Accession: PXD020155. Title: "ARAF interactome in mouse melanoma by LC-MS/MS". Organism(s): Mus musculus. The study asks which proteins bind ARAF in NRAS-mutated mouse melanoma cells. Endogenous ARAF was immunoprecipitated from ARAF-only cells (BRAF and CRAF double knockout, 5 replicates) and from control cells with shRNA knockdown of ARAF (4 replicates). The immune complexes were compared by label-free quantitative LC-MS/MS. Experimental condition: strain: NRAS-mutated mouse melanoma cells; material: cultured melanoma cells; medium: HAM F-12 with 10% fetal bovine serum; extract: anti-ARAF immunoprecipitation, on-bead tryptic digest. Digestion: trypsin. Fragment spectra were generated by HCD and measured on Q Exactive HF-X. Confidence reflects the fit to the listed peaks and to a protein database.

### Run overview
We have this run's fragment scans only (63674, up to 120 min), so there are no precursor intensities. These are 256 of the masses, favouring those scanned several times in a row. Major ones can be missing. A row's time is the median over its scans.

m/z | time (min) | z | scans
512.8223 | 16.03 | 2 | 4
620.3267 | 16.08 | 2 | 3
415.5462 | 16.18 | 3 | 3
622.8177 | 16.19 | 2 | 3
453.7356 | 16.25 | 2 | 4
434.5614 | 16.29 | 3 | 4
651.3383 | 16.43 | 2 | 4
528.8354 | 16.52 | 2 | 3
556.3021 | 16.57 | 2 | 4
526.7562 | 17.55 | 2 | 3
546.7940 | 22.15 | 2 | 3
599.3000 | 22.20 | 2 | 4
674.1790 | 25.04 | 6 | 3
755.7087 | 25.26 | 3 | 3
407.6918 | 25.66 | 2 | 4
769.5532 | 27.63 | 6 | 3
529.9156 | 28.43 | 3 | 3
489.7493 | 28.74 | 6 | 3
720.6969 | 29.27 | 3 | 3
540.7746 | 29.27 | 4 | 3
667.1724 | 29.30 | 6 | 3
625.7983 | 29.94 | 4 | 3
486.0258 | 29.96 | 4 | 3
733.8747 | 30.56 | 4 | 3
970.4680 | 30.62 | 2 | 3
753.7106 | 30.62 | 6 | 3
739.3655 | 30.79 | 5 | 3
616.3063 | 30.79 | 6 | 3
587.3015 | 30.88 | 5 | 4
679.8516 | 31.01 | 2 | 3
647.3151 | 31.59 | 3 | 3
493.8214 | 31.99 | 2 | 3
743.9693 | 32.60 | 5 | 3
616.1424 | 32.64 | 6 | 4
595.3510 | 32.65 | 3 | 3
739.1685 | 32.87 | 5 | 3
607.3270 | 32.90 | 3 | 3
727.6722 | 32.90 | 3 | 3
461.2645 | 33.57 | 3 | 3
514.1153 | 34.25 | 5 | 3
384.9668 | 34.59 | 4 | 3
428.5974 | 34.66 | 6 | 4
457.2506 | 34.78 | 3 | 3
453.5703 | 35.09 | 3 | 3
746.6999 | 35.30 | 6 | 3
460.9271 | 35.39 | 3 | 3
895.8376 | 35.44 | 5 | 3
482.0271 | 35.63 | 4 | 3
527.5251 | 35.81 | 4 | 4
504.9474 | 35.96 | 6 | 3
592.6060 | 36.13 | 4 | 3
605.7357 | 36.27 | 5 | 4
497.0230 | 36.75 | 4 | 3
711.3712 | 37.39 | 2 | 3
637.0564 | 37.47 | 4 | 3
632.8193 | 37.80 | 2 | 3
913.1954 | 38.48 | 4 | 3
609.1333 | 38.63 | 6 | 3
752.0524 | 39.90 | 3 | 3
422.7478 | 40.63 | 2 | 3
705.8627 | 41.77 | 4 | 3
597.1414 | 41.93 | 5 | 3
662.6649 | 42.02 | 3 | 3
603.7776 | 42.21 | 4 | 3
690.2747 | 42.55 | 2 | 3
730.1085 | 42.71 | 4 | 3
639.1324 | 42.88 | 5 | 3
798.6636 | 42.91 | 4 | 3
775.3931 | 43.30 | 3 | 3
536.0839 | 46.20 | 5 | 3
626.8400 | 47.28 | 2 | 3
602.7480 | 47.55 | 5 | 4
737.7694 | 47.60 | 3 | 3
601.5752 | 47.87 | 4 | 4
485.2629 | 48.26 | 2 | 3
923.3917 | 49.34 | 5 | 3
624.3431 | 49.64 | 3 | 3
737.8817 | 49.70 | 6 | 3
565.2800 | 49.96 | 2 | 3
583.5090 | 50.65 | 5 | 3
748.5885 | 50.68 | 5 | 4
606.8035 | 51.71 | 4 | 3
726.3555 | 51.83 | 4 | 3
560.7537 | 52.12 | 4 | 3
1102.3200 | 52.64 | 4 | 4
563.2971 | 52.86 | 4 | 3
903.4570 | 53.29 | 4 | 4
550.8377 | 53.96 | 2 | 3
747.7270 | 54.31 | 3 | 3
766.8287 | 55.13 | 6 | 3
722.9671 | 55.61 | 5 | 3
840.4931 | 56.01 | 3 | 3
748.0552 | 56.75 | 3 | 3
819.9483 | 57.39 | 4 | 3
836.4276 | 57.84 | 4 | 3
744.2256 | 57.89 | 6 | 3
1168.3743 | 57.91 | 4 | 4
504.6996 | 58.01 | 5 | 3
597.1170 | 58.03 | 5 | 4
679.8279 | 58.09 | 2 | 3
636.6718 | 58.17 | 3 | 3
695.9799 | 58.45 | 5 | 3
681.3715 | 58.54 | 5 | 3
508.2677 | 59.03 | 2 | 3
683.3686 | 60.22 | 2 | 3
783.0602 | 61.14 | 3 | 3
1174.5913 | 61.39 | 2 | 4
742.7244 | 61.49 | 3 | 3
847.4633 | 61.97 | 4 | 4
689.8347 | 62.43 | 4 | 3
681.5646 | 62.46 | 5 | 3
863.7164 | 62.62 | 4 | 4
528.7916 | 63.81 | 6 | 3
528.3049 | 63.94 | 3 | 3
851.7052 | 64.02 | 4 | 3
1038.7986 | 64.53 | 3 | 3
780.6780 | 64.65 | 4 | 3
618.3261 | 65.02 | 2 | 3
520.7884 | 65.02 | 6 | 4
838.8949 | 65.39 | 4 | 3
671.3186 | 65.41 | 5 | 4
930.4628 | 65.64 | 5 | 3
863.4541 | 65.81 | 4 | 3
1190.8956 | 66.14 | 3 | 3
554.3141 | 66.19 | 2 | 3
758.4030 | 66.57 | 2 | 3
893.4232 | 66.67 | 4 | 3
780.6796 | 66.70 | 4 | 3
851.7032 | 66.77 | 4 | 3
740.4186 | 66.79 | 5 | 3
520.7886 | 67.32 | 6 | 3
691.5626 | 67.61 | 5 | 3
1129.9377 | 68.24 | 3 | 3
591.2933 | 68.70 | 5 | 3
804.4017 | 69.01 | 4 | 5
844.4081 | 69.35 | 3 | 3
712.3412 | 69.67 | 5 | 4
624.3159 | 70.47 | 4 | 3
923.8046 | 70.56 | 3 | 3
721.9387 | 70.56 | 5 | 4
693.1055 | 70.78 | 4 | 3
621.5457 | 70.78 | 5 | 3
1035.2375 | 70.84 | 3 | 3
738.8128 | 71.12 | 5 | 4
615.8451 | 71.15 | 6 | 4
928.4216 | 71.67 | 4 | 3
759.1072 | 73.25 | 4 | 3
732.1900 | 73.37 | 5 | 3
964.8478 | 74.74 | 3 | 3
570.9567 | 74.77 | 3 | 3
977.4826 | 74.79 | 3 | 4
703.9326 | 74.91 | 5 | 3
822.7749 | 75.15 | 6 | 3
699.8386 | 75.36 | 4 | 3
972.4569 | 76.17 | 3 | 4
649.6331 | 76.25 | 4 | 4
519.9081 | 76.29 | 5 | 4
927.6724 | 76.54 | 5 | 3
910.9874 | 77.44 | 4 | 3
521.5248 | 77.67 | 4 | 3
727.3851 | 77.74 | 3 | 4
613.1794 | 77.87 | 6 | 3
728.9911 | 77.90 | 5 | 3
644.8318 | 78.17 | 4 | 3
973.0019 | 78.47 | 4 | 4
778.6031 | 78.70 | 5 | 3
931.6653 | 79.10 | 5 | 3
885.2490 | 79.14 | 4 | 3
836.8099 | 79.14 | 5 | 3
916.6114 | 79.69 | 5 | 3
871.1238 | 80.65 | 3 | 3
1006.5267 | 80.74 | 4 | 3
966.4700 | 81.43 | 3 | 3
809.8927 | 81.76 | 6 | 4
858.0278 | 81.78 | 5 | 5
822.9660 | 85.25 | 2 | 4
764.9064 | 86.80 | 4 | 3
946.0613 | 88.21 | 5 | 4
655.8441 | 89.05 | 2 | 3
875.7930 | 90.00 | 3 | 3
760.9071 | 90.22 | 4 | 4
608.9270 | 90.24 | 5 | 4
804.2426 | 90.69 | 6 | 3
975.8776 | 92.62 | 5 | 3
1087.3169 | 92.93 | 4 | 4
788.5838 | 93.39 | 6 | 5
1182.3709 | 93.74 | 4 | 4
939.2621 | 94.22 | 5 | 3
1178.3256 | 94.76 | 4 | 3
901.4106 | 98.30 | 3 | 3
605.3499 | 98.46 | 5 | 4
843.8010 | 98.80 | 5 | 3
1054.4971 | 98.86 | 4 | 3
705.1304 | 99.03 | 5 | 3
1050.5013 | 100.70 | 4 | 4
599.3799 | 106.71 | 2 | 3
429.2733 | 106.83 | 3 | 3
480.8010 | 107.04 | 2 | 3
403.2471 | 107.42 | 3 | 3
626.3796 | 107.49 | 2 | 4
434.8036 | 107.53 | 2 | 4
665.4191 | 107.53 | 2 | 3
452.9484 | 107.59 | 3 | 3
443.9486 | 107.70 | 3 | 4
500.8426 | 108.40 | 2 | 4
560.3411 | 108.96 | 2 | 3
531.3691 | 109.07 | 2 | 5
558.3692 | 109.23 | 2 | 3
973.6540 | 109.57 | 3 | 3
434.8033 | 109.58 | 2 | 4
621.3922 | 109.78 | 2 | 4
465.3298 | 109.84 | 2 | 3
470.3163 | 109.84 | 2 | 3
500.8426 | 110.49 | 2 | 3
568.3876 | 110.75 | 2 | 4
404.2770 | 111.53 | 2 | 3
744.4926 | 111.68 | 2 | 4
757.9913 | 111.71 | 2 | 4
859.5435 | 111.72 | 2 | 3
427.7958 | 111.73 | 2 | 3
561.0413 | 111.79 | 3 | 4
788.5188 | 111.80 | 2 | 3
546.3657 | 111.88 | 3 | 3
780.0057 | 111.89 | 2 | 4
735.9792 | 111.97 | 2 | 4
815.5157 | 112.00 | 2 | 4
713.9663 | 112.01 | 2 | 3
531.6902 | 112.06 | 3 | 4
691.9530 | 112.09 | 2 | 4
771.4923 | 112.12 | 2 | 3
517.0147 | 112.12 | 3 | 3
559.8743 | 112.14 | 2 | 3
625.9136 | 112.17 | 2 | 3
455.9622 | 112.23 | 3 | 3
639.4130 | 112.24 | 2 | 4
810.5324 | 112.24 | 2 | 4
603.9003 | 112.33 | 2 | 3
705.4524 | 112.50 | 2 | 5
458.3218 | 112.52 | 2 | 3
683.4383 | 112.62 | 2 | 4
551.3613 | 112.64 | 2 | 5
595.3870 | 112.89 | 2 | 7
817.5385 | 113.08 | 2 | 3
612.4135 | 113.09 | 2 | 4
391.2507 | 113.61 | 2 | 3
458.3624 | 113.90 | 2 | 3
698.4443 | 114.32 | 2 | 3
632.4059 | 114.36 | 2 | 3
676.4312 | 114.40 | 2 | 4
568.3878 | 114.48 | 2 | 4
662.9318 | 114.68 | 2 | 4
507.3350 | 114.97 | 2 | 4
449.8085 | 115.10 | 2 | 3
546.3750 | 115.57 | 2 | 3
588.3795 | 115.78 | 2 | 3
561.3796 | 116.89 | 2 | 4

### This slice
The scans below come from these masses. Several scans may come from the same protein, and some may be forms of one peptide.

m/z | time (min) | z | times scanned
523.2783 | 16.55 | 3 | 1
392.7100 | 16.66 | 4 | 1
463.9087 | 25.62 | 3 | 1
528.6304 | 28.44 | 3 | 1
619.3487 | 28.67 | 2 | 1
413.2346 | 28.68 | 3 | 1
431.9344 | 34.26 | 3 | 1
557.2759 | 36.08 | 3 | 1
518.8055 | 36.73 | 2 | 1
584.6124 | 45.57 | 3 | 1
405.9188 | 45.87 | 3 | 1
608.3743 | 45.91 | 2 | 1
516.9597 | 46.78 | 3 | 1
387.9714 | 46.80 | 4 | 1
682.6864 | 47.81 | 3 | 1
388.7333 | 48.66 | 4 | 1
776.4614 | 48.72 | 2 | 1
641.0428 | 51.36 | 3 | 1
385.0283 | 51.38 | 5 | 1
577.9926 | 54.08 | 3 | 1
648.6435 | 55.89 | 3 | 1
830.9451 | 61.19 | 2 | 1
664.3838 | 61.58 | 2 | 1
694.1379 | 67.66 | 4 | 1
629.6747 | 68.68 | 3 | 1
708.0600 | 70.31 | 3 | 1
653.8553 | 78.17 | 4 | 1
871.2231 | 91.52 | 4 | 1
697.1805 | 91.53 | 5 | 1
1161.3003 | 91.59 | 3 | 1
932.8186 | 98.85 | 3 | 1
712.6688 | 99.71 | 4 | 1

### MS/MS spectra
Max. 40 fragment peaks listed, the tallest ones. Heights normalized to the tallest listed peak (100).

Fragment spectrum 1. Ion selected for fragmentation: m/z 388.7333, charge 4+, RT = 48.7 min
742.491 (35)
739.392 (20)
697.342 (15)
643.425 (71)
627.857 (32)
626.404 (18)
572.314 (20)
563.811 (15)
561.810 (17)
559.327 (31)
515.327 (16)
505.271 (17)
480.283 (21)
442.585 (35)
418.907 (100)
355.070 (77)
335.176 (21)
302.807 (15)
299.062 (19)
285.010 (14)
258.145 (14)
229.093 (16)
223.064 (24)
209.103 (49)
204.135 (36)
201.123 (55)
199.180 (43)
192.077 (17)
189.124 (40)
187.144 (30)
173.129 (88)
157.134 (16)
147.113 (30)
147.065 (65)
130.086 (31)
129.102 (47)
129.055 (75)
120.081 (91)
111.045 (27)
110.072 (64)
Assignments:
immonium H	110.072
immonium F	120.081
y1-H2O	129.102
y1-NH3	130.086
y1	147.113
a2	199.180
y2	204.135
int AH	209.103
int NN	229.093
y11+++	418.907
y12+++	442.585
y13+++	480.283
y10++	559.327
b10++	561.810
y6-NH3	626.404
y11++	627.857
y6	643.425
y7	742.491
Candidates, best first:
#1 ILAHNNFVGRLIGK: secure, 99%
Source protein: Insulin-like growth factor 2 mRNA-binding protein 3 (Igf2bp3, Q9CPN8) (or a close relative)

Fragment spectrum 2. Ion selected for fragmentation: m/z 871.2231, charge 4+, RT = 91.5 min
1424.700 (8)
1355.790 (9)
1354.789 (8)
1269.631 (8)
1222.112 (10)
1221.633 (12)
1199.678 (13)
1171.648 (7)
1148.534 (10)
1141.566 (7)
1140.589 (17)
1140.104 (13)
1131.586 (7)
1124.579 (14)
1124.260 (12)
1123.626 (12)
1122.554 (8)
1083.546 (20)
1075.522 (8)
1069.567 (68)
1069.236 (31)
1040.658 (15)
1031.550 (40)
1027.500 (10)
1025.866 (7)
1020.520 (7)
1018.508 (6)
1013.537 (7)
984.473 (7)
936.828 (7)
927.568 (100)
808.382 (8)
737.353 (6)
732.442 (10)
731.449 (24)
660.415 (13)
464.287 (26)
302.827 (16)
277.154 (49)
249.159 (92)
Assignments:
a2	249.159
b2	277.154
y9++	464.287
y6	660.415
y7	731.449
y9	927.568
y27+++	936.828
y30+++	1031.550
y10	1040.658
y31+++	1069.236
y31+++ M+1	1069.567
b11	1141.566
y23++	1199.678
b23++	1221.633
b24-NH3++	1269.631
y13	1354.789
y13 M+1	1355.790
b14	1424.700
Candidates, best first:
#1 LYIGNLSDHAGPADLESVFKDAKIPVAGPFLVK: probable, 90%
Source protein: Insulin-like growth factor 2 mRNA-binding protein 3 (Igf2bp3, Q9CPN8)

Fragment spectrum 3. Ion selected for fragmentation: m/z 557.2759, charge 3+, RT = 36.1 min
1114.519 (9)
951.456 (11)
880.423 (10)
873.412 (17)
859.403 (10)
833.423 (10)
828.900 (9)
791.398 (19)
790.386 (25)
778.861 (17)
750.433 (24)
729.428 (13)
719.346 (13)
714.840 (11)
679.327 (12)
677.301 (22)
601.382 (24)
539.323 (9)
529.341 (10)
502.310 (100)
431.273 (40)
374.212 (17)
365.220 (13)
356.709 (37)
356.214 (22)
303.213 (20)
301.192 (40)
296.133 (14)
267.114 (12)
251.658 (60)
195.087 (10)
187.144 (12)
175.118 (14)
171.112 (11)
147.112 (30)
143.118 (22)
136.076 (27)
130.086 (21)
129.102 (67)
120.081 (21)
Assignments:
immonium F	120.081
y1-H2O	129.102
y1-NH3	130.086
immonium Y	136.076
int VA-CO	143.118
y1	147.112
int VA	171.112
a2	187.144
int GH	195.087
y4++	251.658
int TGH	296.133
y5++	301.192
y2	303.213
y6-NH3++	356.709
y6++	365.220
y3	431.273
y4	502.310
y5	601.382
b6	719.346
y6	729.428
y13++	778.861
b7	790.386
y7	880.423
y8	951.456
y9	1114.519
Candidates, best first:
#1 ITGHFYAC(triox)QVAQRK: probable, 90%
Source protein: Insulin-like growth factor 2 mRNA-binding protein 3 (Igf2bp3, Q9CPN8)

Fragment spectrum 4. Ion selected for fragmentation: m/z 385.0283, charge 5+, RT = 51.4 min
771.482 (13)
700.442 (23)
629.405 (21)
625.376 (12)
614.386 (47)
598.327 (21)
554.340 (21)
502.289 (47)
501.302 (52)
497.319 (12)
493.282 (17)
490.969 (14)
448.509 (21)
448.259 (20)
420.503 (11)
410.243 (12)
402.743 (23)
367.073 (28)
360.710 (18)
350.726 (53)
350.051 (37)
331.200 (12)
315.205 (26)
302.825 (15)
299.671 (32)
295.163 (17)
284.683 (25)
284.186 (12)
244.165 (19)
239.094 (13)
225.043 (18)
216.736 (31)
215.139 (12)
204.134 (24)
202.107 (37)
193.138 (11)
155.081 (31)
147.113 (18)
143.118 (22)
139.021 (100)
Assignments:
y1	147.113
y2	204.134
a2	215.139
y6++	315.205
y7++	350.726
b6++	360.710
b7++	410.243
y14+++	490.969
b9-H2O++	493.282
b9++	502.289
y6	629.405
y7	700.442
y8	771.482
Candidates, best first:
#1 LEAHIRVPSFAAGRVIGK: secure, 99%
Source protein: Insulin-like growth factor 2 mRNA-binding protein 3 (Igf2bp3, Q9CPN8)

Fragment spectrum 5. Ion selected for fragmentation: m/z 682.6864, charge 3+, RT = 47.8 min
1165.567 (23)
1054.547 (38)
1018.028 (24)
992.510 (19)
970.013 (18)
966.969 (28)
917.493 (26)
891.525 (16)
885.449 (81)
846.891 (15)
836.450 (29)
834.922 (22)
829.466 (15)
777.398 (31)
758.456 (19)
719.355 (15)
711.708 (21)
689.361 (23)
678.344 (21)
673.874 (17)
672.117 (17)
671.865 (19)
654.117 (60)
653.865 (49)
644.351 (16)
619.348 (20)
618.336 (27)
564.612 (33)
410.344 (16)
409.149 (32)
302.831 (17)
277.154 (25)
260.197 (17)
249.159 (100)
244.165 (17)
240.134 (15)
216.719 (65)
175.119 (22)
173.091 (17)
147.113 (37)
Assignments:
y1	147.113
a2	249.159
y2	260.197
b2	277.154
y13++	777.398
y14++	834.922
y15++	885.449
y8	917.493
y16++	966.969
y9	1054.547
Candidates, best first:
#1 LYTDLEEKHEASELQIK: secure, 99%
Source protein: Thyroid hormone receptor interactor 11 (Trip11, B2RY51)

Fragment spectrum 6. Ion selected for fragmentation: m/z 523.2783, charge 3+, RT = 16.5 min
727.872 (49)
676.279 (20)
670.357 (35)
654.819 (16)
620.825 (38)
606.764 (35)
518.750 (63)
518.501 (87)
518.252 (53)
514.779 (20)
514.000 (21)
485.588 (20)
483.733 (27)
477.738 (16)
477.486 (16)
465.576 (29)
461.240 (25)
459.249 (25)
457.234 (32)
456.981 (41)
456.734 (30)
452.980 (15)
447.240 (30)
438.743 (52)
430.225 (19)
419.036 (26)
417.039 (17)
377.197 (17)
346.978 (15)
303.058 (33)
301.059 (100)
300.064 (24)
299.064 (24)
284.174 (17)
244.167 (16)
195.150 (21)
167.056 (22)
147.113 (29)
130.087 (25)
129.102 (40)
Assignments:
y1-H2O	129.102
y1-NH3	130.087
y1	147.113
b4-H2O	447.240
y5-H2O	457.234
y11++	620.825
y12++	670.357
y13++	727.872
Candidates, best first:
#1 IDVHRKENTGAAEK: probable, 90%
Source protein: Insulin-like growth factor 2 mRNA-binding protein 3 (Igf2bp3, Q9CPN8)

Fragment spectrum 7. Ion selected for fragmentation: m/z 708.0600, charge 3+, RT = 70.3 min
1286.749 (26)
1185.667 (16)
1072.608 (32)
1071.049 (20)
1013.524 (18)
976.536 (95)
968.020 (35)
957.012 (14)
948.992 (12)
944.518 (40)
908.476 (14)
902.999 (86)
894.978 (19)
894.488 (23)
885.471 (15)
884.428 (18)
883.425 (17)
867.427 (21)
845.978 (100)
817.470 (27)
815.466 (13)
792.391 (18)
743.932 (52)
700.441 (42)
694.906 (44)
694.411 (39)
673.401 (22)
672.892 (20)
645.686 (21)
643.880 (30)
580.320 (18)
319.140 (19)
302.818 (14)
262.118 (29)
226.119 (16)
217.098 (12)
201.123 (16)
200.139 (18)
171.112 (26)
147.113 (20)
Assignments:
y1	147.113
b2	171.112
y2-H2O	200.139
y2-NH3	201.123
int FN	262.118
int FNG	319.140
y12++	643.880
y7	700.441
y14++	743.932
y8	815.466
y15++	817.470
y16++	845.978
y17-NH3++	894.488
y17++	902.999
y9	944.518
y18-NH3++	968.020
y18++	976.536
y10	1072.608
y12	1286.749
Candidates, best first:
#1 GIFNGFSITLKEDGVRGLAK: secure, 99%
Source protein: Solute carrier family 25 member 3 (Slc25a3, Q8VEM8)

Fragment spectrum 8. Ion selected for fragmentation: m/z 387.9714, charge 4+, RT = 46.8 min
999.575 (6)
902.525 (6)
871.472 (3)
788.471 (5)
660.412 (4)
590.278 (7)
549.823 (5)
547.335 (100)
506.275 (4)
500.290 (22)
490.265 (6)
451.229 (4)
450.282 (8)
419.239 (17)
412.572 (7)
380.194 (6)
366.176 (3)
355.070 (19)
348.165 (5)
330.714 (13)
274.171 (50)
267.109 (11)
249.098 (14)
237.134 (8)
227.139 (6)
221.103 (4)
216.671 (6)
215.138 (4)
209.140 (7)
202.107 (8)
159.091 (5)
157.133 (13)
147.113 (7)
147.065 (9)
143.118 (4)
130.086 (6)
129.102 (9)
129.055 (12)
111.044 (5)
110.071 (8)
Assignments:
immonium H	110.071
y1-H2O	129.102
y1-NH3	130.086
y1	147.113
a2	157.133
immonium W	159.091
int EHV-H2O	348.165
int EHV	366.176
int LEH	380.194
y10+++	412.572
b4	451.229
y8++	500.290
y9++	549.823
y6	788.471
y7	902.525
y8	999.575
Candidates, best first:
#1 ALEHVPNSVRLWK: secure, 99%
Source protein: Pre-mRNA-processing factor 6 (Prpf6, Q91YR7)

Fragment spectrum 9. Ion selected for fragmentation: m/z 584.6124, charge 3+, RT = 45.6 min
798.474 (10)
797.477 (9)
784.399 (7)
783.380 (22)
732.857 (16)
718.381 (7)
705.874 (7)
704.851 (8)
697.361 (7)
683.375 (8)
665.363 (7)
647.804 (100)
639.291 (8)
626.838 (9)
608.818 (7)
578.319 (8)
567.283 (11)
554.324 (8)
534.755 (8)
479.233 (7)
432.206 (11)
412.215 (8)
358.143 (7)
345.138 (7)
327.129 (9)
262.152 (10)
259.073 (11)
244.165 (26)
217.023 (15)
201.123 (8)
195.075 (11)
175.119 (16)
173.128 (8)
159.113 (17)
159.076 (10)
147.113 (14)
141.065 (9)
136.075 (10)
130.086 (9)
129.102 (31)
Assignments:
a2	159.076
y1	175.119
y2	262.152
b4-H2O	327.129
b4	345.138
y9++	534.755
y11-NH3++	639.291
y11++	647.804
y13++	732.857
y14++	783.380
Candidates, best first:
#1 ADTGIPESFRDTAESR: probable, 90%
Source protein: Thyroid hormone receptor interactor 11 (Trip11, B2RY51)

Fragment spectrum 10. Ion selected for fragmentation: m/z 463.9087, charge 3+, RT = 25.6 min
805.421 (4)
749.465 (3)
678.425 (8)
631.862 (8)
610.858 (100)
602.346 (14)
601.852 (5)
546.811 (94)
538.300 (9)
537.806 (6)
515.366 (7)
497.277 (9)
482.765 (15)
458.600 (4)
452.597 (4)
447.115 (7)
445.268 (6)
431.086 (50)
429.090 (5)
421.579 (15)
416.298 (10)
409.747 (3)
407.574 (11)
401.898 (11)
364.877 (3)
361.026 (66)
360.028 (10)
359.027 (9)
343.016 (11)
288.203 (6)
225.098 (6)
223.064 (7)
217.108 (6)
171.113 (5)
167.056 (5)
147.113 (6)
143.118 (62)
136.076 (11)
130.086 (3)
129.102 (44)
Assignments:
y1-H2O	129.102
y1-NH3	130.086
immonium Y	136.076
y1	147.113
b2	225.098
y4	515.366
y5	678.425
y6	749.465
Candidates, best first:
#1 SHEGETAYIRVK: probable, 90%
Source protein: Serine/arginine-rich splicing factor 1 (Srsf1, Q6PDM2)

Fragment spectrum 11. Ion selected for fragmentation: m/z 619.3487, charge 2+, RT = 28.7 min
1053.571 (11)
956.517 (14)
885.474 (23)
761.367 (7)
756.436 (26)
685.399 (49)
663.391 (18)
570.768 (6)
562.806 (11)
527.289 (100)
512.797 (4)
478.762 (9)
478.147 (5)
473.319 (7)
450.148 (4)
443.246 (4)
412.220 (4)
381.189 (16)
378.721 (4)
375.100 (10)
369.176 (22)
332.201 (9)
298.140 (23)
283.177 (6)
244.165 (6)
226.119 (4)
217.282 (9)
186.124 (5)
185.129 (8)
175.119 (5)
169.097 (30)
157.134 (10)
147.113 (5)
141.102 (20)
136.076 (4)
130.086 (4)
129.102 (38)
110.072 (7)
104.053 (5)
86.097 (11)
Assignments:
immonium L/I	86.097
int AP-CO	141.102
a2	157.134
int AP	169.097
y1	175.119
b2	185.129
int PAE	298.140
int APAE	369.176
y7++	378.721
int PDAK	412.220
y8++	443.246
y4	473.319
y9++	478.762
y10++	527.289
y11++	562.806
y6	685.399
y7	756.436
y8	885.474
y9	956.517
y10	1053.571
Candidates, best first:
#1 IAPAEAPDAKVR: secure, 99%
Source protein: Insulin-like growth factor 2 mRNA-binding protein 3 (Igf2bp3, Q9CPN8)

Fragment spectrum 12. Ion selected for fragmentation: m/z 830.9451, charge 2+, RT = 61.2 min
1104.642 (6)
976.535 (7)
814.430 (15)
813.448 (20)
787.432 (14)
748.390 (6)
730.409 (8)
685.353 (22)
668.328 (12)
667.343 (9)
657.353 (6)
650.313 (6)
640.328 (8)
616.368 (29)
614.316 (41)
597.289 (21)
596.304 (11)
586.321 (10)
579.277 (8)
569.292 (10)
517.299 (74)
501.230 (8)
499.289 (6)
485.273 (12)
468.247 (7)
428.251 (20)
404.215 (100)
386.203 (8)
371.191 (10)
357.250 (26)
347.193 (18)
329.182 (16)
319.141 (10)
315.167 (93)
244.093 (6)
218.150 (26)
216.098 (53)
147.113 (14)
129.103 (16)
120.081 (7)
Assignments:
immonium F	120.081
y1-H2O	129.103
y1	147.113
y3	357.250
a6	657.353
b6-H2O	667.343
b6-NH3	668.328
b6	685.353
y8	976.535
y9	1104.642
Candidates, best first:
#1 EAQDIKFTEEIPLK: probable, 90%
Source protein: Insulin-like growth factor 2 mRNA-binding protein 3 (Igf2bp3, Q9CPN8)

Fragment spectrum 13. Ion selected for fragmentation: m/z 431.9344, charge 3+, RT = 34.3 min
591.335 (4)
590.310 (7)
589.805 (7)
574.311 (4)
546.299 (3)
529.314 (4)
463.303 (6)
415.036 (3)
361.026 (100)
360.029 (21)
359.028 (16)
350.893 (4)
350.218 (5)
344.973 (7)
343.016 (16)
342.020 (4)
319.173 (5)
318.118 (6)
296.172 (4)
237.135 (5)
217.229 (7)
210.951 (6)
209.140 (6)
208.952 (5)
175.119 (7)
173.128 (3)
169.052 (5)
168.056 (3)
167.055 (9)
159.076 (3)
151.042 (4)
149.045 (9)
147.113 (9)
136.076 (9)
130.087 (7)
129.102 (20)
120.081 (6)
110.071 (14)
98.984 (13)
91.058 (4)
Assignments:
immonium H	110.071
y1-H2O	129.102
y1-NH3	130.087
y1	147.113
a2	209.140
b2	237.135
b3	350.218
b4	463.303
y5	590.310
Candidates, best first:
#1 HVILIKDQLSK: secure, 99%
Source protein: Thyroid hormone receptor interactor 11 (Trip11, B2RY51)

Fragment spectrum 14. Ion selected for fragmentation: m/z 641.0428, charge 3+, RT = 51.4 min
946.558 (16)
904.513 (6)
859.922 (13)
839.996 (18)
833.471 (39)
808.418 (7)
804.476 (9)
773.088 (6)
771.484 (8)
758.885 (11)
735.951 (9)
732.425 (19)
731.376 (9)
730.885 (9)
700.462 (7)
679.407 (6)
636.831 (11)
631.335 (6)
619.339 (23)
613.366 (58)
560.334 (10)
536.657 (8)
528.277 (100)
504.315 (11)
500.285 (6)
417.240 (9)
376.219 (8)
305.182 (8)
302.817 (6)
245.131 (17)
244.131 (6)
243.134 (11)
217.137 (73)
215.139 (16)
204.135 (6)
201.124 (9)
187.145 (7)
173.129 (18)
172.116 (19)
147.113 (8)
The same neutral mass as scan 4, in a different charge state and at about the same time. The peaks in common include scan 4's y1, y2 and y8.
Assignments:
y1	147.113
y2	204.135
a2	215.139
b2	243.134
y15+++	536.657
y16+++	560.334
y13++	679.407
y14++	735.951
y8	771.484
y15++	804.476
y16++	839.996
y17++	904.513
Candidates, best first:
#1 LEAHIRVPSFAAGRVIGK: probable, 90%
Source protein: Insulin-like growth factor 2 mRNA-binding protein 3 (Igf2bp3, Q9CPN8)

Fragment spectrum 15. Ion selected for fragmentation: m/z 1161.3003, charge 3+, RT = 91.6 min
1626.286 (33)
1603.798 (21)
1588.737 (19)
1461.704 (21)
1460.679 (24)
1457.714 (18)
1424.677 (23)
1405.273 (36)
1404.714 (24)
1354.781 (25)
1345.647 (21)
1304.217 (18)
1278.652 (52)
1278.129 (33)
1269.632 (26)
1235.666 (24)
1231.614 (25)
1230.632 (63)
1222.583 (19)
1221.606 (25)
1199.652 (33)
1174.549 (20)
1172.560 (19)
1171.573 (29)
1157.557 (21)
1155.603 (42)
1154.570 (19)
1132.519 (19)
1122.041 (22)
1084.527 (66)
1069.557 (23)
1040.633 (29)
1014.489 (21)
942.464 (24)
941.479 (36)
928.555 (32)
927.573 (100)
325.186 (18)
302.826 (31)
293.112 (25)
Same neutral mass as scan 2, in a different charge state and at about the same time. Shared peaks include that scan's b14, b23++, y9, y13 and y23++.
Assignments:
y9	927.573
y10	1040.633
b10	1084.527
b21++	1122.041
precursor-NH3+++	1155.603
b22++	1157.557
y23++	1199.652
b23++	1221.606
b24-NH3++	1269.632
b24++	1278.129
y13	1354.781
y27++	1404.714
b14	1424.677
Candidates, best first:
#1 LYIGNLSDHAGPADLESVFKDAKIPVAGPFLVK: uncertain, 60%
Source protein: Insulin-like growth factor 2 mRNA-binding protein 3 (Igf2bp3, Q9CPN8), if the peptide is right

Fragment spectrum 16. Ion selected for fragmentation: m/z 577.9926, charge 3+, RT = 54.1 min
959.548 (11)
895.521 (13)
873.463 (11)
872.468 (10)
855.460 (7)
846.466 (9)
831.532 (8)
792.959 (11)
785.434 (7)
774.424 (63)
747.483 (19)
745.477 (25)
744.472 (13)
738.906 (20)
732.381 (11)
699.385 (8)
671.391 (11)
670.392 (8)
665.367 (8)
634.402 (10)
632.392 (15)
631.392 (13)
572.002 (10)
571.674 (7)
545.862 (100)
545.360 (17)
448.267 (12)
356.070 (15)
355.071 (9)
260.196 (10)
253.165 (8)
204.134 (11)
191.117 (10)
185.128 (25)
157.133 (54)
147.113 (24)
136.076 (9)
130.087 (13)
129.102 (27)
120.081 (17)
Assignments:
immonium F	120.081
y1-H2O	129.102
y1-NH3	130.087
y1	147.113
a2	157.133
b2	185.128
y2	204.134
y11++	665.367
y12++	738.906
y13++	774.424
y7	846.466
y8	959.548
Candidates, best first:
#1 ALAFEQLLKEKEQGK: secure, 99%
Source protein: Thyroid hormone receptor interactor 11 (Trip11, B2RY51)

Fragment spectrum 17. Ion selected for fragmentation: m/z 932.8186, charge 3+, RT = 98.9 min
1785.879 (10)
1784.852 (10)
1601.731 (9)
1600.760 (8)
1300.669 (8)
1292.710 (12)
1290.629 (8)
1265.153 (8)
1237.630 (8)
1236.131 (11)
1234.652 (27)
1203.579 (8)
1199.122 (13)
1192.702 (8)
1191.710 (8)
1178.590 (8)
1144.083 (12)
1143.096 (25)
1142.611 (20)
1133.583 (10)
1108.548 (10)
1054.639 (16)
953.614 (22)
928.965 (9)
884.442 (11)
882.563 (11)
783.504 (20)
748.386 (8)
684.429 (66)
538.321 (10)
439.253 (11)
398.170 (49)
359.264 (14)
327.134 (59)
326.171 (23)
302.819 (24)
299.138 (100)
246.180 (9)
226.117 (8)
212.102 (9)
Assignments:
y2	246.180
a2	299.138
int PLD	326.171
b2	327.134
y3	359.264
b3	398.170
int PLDL	439.253
int PLDLV	538.321
y6	684.429
y7	783.504
y8	882.563
y9	953.614
y10	1054.639
y11	1191.710
Candidates, best first:
#1 YYALCGFGGVLSCGLTHTAVVPLDLVK: probable, 90%
Source protein: Solute carrier family 25 member 3 (Slc25a3, Q8VEM8)

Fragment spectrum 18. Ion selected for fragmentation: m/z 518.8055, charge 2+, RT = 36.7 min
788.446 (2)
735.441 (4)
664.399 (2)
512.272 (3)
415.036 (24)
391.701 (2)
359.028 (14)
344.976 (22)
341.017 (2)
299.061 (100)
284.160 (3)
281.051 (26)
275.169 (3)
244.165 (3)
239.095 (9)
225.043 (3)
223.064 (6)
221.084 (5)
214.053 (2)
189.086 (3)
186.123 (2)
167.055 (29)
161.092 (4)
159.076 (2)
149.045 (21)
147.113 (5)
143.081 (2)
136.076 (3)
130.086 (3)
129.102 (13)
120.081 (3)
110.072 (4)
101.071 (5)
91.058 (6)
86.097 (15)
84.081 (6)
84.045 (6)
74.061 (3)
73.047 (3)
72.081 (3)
Assignments:
immonium T	74.061
immonium K-NH3	84.081
immonium L/I	86.097
immonium F	120.081
y1-H2O	129.102
y1-NH3	130.086
y1	147.113
a2	161.092
b2	189.086
b3-H2O	284.160
b5-NH3	512.272
y6	735.441
Candidates, best first:
#1 STLINTLFK: uncertain, 60%
Source protein: Septin-9 (Septin9, Q80UG5), if the peptide is right

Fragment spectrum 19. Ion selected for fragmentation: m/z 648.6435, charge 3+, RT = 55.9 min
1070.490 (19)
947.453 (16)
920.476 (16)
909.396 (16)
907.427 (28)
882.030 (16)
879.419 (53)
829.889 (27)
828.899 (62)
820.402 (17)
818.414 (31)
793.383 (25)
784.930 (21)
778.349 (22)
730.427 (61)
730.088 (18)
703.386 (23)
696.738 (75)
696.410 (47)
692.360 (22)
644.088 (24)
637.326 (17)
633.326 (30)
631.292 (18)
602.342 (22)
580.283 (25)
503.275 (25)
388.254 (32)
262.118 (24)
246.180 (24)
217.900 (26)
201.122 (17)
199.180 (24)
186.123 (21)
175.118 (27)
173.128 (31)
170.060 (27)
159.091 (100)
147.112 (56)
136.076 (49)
Assignments:
immonium Y	136.076
y1	147.112
immonium W	159.091
int TV-CO	173.128
int TV	201.122
y2	246.180
y4	388.254
y5	503.275
y6	602.342
y7	703.386
b6-NH3	778.349
y8	818.414
y15-NH3++	820.402
y15++	828.899
y16++	879.419
b7-NH3	909.396
y9	947.453
Candidates, best first:
#1 WTTYRSMAEDTVDAAVK: secure, 99%
Source protein: Glycerol-3-phosphate dehydrogenase, mitochondrial (Gpd2, Q64521)

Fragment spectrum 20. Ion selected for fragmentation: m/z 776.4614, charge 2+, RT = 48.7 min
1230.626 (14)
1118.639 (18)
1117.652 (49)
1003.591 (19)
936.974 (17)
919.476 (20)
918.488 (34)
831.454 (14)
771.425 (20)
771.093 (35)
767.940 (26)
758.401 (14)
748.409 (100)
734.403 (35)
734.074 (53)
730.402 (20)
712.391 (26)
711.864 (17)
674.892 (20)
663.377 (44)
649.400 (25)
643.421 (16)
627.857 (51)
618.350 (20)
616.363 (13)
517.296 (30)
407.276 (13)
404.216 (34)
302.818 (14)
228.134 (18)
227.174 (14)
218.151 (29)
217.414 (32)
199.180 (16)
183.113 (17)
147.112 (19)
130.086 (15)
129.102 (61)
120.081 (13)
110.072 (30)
The same neutral mass as scan 1, in a different charge state and at about the same time. The peaks in common include that scan's y1, y6 and y11++.
Assignments:
immonium H	110.072
immonium F	120.081
y1-H2O	129.102
y1-NH3	130.086
y1	147.112
a2	199.180
b2	227.174
b11++	618.350
y11++	627.857
y6	643.421
y12++	663.377
b12++	674.892
precursor-NH3++	767.940
y9	1003.591
y10	1117.652
Candidates, best first:
#1 ILAHNNFVGRLIGK: secure, 99%
Source protein: Insulin-like growth factor 2 mRNA-binding protein 3 (Igf2bp3, Q9CPN8) (or a close relative)

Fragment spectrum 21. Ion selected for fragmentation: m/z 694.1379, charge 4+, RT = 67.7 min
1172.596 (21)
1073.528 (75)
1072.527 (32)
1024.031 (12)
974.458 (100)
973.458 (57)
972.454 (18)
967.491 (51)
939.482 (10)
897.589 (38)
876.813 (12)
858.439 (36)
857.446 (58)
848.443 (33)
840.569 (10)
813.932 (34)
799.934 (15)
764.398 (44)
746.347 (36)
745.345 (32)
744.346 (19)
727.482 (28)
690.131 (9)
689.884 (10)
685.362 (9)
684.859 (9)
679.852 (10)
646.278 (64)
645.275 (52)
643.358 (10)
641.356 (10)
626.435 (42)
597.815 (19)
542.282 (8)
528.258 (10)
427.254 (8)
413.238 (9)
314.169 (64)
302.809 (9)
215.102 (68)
Assignments:
b10++	597.815
y5	626.435
precursor-NH3++++	689.884
precursor-NH3++++ M+1	690.131
y6	727.482
b13++	764.398
b14++	813.932
y7	840.569
b15-H2O++	848.443
b15++	857.446
y8	897.589
b17++	967.491
b18++	1024.031
Candidates, best first:
#1 LNERPAERLDYLGVSYGLTPRLLK: probable, 90%
Source protein: RNA cytidine acetyltransferase (Nat10, Q8K224)

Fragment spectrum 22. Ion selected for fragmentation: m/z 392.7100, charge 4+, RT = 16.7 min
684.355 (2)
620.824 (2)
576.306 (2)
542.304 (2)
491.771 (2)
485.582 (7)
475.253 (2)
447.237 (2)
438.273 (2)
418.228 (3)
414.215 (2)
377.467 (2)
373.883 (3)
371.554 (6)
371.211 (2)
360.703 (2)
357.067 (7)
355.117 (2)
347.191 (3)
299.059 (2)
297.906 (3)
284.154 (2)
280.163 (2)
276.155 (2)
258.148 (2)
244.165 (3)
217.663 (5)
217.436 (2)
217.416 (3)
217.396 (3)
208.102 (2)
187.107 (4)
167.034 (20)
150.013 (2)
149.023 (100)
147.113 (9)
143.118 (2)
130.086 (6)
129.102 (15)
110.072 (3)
Assignments:
immonium H	110.072
y1-H2O	129.102
y1-NH3	130.086
y1	147.113
y2-H2O	258.148
y2	276.155
y3	347.191
y11+++	414.215
y4	418.228
y12+++	447.237
y5	475.253
y13+++	485.582
y6	576.306
y11++	620.824
Candidates, best first:
#1 IDVHRKENTGAAEK: secure, 99%
Source protein: Insulin-like growth factor 2 mRNA-binding protein 3 (Igf2bp3, Q9CPN8)

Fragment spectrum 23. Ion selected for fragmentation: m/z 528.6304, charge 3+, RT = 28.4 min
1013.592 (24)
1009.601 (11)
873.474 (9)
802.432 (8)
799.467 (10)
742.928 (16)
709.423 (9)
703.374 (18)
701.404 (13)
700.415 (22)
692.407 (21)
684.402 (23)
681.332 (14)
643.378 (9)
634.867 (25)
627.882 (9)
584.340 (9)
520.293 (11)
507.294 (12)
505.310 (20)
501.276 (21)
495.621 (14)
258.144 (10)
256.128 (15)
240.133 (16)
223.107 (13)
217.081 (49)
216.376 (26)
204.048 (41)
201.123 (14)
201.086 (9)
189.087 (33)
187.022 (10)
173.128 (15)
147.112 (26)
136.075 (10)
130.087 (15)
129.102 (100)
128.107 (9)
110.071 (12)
Assignments:
y1-H2O	129.102
y1-NH3	130.087
y1	147.112
a2	189.087
b2	217.081
int ASP	256.128
y9++	505.310
y11++	584.340
y12++	634.867
y5	643.378
y13++	684.402
y6	700.415
y7	799.467
y9	1009.601
Candidates, best first:
#1 SEVTASPLVGPDRKK: secure, 99%
Source protein: Serine/threonine-protein kinase MARK1 (Mark1, Q8VHJ5)

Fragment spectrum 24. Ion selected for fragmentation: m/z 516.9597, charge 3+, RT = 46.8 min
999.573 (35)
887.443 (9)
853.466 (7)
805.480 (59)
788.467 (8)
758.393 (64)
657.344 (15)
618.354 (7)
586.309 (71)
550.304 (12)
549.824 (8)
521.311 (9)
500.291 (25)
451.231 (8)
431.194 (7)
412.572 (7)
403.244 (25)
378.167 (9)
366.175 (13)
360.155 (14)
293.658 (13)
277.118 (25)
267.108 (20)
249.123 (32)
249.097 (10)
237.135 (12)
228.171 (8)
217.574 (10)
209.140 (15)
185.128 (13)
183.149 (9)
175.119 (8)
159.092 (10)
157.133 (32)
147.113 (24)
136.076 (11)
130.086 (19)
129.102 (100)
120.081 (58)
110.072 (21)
The same neutral mass as scan 8, in a different charge state and at about the same time. The peaks in common include scan 8's b4, y1, y8, y8++, y9++ and y10+++.
Assignments:
immonium H	110.072
y1-H2O	129.102
y1-NH3	130.086
y1	147.113
a2	157.133
immonium W	159.092
b2	185.128
int EHV	366.175
y10+++	412.572
b4	451.231
y8++	500.291
y9++	549.824
b5	550.304
y10++	618.354
y8	999.573
Candidates, best first:
#1 ALEHVPNSVRLWK: secure, 99%
Source protein: Pre-mRNA-processing factor 6 (Prpf6, Q91YR7)
Probably co-isolated: FETAPGAWR [z=2] - y1 175.119, b2 277.118, b3 378.167, y5 586.309, y6 657.344, y7 758.393

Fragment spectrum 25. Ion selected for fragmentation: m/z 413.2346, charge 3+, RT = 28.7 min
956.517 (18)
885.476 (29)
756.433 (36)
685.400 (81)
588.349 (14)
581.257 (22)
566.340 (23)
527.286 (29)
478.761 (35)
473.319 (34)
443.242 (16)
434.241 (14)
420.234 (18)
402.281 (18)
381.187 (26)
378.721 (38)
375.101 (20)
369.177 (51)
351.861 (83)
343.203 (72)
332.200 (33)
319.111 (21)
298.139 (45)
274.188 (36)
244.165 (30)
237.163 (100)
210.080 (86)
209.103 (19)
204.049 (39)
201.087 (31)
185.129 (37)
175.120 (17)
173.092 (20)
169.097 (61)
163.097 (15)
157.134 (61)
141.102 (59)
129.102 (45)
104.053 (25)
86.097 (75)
The same neutral mass as scan 11, in a different charge state and at about the same time. Shared peaks include scan 11's y6, y7, y7++, y8, y8++, y9, y9++ and y10++.
Assignments:
immonium L/I	86.097
int AP-CO	141.102
a2	157.134
int AP	169.097
int AE-CO	173.092
y1	175.120
b2	185.129
int AE	201.087
y4++	237.163
y2	274.188
int PAE	298.139
y6++	343.203
y10+++	351.861
int APAE	369.177
y7++	378.721
y3	402.281
y8-H2O++	434.241
y8++	443.242
y4	473.319
y9++	478.761
y10++	527.286
int PAEAPD	581.257
y5	588.349
y6	685.400
y7	756.433
y8	885.476
y9	956.517
Candidates, best first:
#1 IAPAEAPDAKVR: secure, 99%
Source protein: Insulin-like growth factor 2 mRNA-binding protein 3 (Igf2bp3, Q9CPN8)

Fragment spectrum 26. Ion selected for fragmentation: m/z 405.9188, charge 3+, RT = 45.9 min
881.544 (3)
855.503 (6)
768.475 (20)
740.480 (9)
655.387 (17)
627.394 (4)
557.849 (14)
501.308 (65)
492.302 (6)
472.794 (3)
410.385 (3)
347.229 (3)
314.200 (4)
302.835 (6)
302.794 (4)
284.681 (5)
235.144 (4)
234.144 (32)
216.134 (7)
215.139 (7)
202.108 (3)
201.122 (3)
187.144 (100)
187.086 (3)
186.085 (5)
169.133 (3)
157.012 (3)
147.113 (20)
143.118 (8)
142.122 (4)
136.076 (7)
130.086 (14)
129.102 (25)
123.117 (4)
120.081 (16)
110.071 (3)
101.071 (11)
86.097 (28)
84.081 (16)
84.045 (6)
Assignments:
immonium Q-NH3	84.045
immonium K-NH3	84.081
immonium L/I	86.097
immonium Q	101.071
y1-H2O	129.102
y1-NH3	130.086
y1	147.113
a2	187.144
int LS	201.122
b2	215.139
y2-H2O	216.134
y2	234.144
y3	347.229
y8++	472.794
y9-H2O++	492.302
y9++	501.308
y10++	557.849
Candidates, best first:
#1 TLGQRLSLLSK: secure, 99%
Source protein: Trifunctional enzyme subunit beta, mitochondrial (Hadhb, Q99JY0)

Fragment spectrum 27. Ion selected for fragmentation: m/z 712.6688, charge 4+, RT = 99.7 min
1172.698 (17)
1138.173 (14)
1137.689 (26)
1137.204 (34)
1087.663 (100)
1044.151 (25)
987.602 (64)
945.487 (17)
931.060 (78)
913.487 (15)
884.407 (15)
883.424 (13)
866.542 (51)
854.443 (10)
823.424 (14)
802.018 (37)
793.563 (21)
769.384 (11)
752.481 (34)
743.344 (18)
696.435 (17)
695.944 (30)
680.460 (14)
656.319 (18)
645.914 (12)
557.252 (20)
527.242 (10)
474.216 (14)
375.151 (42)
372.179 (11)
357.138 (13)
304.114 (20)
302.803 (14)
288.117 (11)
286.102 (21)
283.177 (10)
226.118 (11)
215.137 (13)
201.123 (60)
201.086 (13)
Assignments:
int EA	201.086
b2	201.123
int IT	215.137
int SSE-H2O	286.102
int SEA	288.117
int SSE	304.114
int LEE	372.179
int SSEA	375.151
b6-H2O	557.252
b7-H2O	656.319
y6	680.460
y12++	695.944
y18+++	696.435
b8-H2O	743.344
y13++	752.481
y7	793.563
y14++	802.018
y15++	866.542
y16++	931.060
y17++	987.602
y18++	1044.151
y19++	1087.663
y20++	1137.204
y21++	1172.698
Candidates, best first:
#1 TVSSEAVSLLEEVITPRKDLPPLLLK: secure, 99%
Source protein: RNA cytidine acetyltransferase (Nat10, Q8K224)

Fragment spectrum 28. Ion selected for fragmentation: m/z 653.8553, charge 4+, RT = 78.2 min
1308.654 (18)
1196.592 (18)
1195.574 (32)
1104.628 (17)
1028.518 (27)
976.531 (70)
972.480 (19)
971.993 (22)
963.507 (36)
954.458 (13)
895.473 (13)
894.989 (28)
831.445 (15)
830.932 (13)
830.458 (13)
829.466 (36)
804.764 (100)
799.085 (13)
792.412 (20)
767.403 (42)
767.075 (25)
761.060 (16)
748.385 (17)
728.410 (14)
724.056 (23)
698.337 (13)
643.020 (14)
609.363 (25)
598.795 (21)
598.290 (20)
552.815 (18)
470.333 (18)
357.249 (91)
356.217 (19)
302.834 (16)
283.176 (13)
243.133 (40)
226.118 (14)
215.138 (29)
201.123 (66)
Against scan 12, this peptide measures about 951.52 Da heavier. Recurring here: scan 12's y3, y8 and y9.
Assignments:
b2	201.123
int LE-CO	215.138
int LE	243.133
int ILE	356.217
y3	357.249
y4	470.333
y9++	552.815
y10++	609.363
y18+++	724.056
y6	728.410
y19+++	767.075
y19+++ M+1	767.403
y20+++	804.764
y7	829.466
y14++	830.932
y15++	894.989
y16++	963.507
y8	976.531
y9	1104.628
Candidates, best first:
#1 SILEIMHKEAQDIKFTEEIPLK: secure, 99%
Source protein: Insulin-like growth factor 2 mRNA-binding protein 3 (Igf2bp3, Q9CPN8)

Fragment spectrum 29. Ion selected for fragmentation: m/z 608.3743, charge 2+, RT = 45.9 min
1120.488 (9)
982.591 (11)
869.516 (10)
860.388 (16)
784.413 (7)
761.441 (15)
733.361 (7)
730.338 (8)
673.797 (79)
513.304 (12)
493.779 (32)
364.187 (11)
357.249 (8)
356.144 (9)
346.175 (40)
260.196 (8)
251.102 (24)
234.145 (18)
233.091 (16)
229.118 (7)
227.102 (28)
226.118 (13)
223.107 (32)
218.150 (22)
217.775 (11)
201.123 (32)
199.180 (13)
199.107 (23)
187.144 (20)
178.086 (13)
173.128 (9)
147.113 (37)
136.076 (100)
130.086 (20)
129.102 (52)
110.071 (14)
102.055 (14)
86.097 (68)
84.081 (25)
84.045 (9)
Assignments:
immonium Q-NH3	84.045
immonium K-NH3	84.081
immonium L/I	86.097
y1-H2O	129.102
y1-NH3	130.086
y1	147.113
a2	187.144
y2	234.145
b8	869.516
b9	982.591
Candidates, best first:
#1 TLGQRLSLLSK: probable, 90%
Source protein: Trifunctional enzyme subunit beta, mitochondrial (Hadhb, Q99JY0)

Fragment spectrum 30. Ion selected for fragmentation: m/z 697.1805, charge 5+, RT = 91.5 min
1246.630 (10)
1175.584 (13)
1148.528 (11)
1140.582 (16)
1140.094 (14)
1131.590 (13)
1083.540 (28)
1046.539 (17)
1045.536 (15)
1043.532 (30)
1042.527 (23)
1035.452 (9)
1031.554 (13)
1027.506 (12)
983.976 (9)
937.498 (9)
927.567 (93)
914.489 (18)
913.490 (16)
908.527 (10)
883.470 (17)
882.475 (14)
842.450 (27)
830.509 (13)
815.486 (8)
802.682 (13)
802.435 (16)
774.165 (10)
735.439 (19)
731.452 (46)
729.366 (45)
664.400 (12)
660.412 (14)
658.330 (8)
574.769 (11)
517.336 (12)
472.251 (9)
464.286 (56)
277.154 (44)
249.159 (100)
Same neutral mass as scan 2, at another charge and at about the same time. Shared peaks include that scan's b2, y6, y7, y9, y9++ and y30+++.
Assignments:
a2	249.159
b2	277.154
y9++	464.286
y6	660.412
y7	731.452
y15++	815.486
y8	830.509
y17++	908.527
y9	927.567
y30+++	1031.554
Candidates, best first:
#1 LYIGNLSDHAGPADLESVFKDAKIPVAGPFLVK: probable, 90%
Source protein: Insulin-like growth factor 2 mRNA-binding protein 3 (Igf2bp3, Q9CPN8)
Probably co-isolated: RTVDWALAEYM(ox)AFGSLLK [z=3] - b4 472.251, y5 517.336, b5 658.330, y6 664.400, b6 729.366, y7 735.439, b7 842.450, y8 882.475, b8 913.490, b9 1042.527, y9 1045.536

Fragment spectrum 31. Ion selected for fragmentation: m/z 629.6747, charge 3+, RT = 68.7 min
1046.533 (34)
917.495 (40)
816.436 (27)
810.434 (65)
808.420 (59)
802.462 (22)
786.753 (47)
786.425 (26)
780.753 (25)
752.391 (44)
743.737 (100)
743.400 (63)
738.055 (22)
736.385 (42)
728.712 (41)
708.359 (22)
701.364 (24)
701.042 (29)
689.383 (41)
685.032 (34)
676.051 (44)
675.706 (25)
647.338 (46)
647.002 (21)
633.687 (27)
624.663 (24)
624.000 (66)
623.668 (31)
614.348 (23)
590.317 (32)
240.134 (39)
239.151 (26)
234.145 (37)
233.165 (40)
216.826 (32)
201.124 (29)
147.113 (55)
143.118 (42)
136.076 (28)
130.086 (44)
Assignments:
y1-NH3	130.086
y1	147.113
y2	234.145
b2-H2O	239.151
b2-NH3	240.134
y5	590.317
precursor-H2O+++	623.668
precursor-NH3+++	624.000
y6	689.383
y7	802.462
y8	917.495
y9	1046.533
Candidates, best first:
#1 QKLEDKVEDLVDQLSK: probable, 90%
Source protein: Thyroid hormone receptor interactor 11 (Trip11, B2RY51)

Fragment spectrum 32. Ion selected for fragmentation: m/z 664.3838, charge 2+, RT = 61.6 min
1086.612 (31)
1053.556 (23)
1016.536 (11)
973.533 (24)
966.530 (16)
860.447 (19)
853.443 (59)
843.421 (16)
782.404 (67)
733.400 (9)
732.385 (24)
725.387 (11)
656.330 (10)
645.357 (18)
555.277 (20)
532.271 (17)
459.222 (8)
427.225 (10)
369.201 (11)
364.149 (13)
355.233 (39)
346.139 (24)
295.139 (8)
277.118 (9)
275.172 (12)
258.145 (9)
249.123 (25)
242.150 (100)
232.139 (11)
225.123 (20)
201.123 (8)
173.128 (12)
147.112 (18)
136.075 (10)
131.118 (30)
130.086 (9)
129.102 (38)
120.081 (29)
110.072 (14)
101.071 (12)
Assignments:
immonium Q	101.071
y1-H2O	129.102
y1-NH3	130.086
y1	147.112
int SL-CO	173.128
int SL	201.123
b2-NH3	225.123
b2	242.150
y2-NH3	258.145
y2	275.172
b3	355.233
y4	532.271
y5	645.357
y6	732.385
y7-NH3	843.421
y7	860.447
y8	973.533
y9	1086.612
Candidates, best first:
#1 LQLLQSLQEQK: secure, 99%
Source protein: Thyroid hormone receptor interactor 11 (Trip11, B2RY51)

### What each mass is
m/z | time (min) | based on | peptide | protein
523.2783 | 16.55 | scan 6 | IDVHRKENTGAAEK | Igf2bp3
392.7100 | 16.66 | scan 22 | IDVHRKENTGAAEK | Igf2bp3
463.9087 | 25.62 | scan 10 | SHEGETAYIRVK | Srsf1
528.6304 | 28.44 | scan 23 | SEVTASPLVGPDRKK | Mark1
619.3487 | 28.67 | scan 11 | IAPAEAPDAKVR | Igf2bp3
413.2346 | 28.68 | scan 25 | IAPAEAPDAKVR | Igf2bp3
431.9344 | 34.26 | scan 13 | HVILIKDQLSK | Trip11
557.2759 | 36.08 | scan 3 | ITGHFYAC(triox)QVAQRK | Igf2bp3
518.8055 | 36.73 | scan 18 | STLINTLFK (uncertain) | Septin9, if the peptide is right
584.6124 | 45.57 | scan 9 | ADTGIPESFRDTAESR | Trip11
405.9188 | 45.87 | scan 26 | TLGQRLSLLSK | Hadhb
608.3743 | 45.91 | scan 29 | TLGQRLSLLSK | Hadhb
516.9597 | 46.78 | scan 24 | ALEHVPNSVRLWK | Prpf6
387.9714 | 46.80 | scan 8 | ALEHVPNSVRLWK | Prpf6
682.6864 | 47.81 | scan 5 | LYTDLEEKHEASELQIK | Trip11
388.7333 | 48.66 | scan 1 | ILAHNNFVGRLIGK | Igf2bp3 (or a close relative)
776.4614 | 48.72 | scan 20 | ILAHNNFVGRLIGK | Igf2bp3 (or a close relative)
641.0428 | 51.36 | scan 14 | LEAHIRVPSFAAGRVIGK | Igf2bp3
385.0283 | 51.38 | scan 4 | LEAHIRVPSFAAGRVIGK | Igf2bp3
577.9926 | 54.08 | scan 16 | ALAFEQLLKEKEQGK | Trip11
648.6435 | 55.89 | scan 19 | WTTYRSMAEDTVDAAVK | Gpd2
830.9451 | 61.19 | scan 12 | EAQDIKFTEEIPLK | Igf2bp3
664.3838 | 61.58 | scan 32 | LQLLQSLQEQK | Trip11
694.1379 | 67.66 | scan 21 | LNERPAERLDYLGVSYGLTPRLLK | Nat10
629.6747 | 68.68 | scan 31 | QKLEDKVEDLVDQLSK | Trip11
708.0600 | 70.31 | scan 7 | GIFNGFSITLKEDGVRGLAK | Slc25a3
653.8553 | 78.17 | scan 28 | SILEIMHKEAQDIKFTEEIPLK | Igf2bp3
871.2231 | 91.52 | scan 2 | LYIGNLSDHAGPADLESVFKDAKIPVAGPFLVK | Igf2bp3
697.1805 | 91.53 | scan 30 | LYIGNLSDHAGPADLESVFKDAKIPVAGPFLVK | Igf2bp3
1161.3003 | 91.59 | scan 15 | LYIGNLSDHAGPADLESVFKDAKIPVAGPFLVK (uncertain) | Igf2bp3, if the peptide is right
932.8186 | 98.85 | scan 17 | YYALCGFGGVLSCGLTHTAVVPLDLVK | Slc25a3
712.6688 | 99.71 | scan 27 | TVSSEAVSLLEEVITPRKDLPPLLLK | Nat10

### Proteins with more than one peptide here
- Scans 1, 2, 3, 4, 6, 11, 12, 14, 20, 22, 25, 28 and 30: 8 peptides of Insulin-like growth factor 2 mRNA-binding protein 3 (Igf2bp3, Q9CPN8). These scans cover residues 4-36, 229-242, 259-294, 441-452, 488-505 and 539-552 of its 579 residues. 1 of the peptides could also come from a close relative. Scan 15 may belong here too.
- Scans 5, 9, 13, 16, 31 and 32: 6 peptides of Thyroid hormone receptor interactor 11 (Trip11, B2RY51). These scans cover residues 74-90, 510-520, 579-594, 924-934, 1504-1518 and 1894-1909 of its 1976 residues.
- Scans 7 and 17: 2 peptides of Solute carrier family 25 member 3 (Slc25a3, Q8VEM8). These scans cover residues 59-85 and 97-116 of its 357 residues.
- Scans 21 and 27: 2 peptides of RNA cytidine acetyltransferase (Nat10, Q8K224). These scans cover residues 672-721 of its 1024 residues.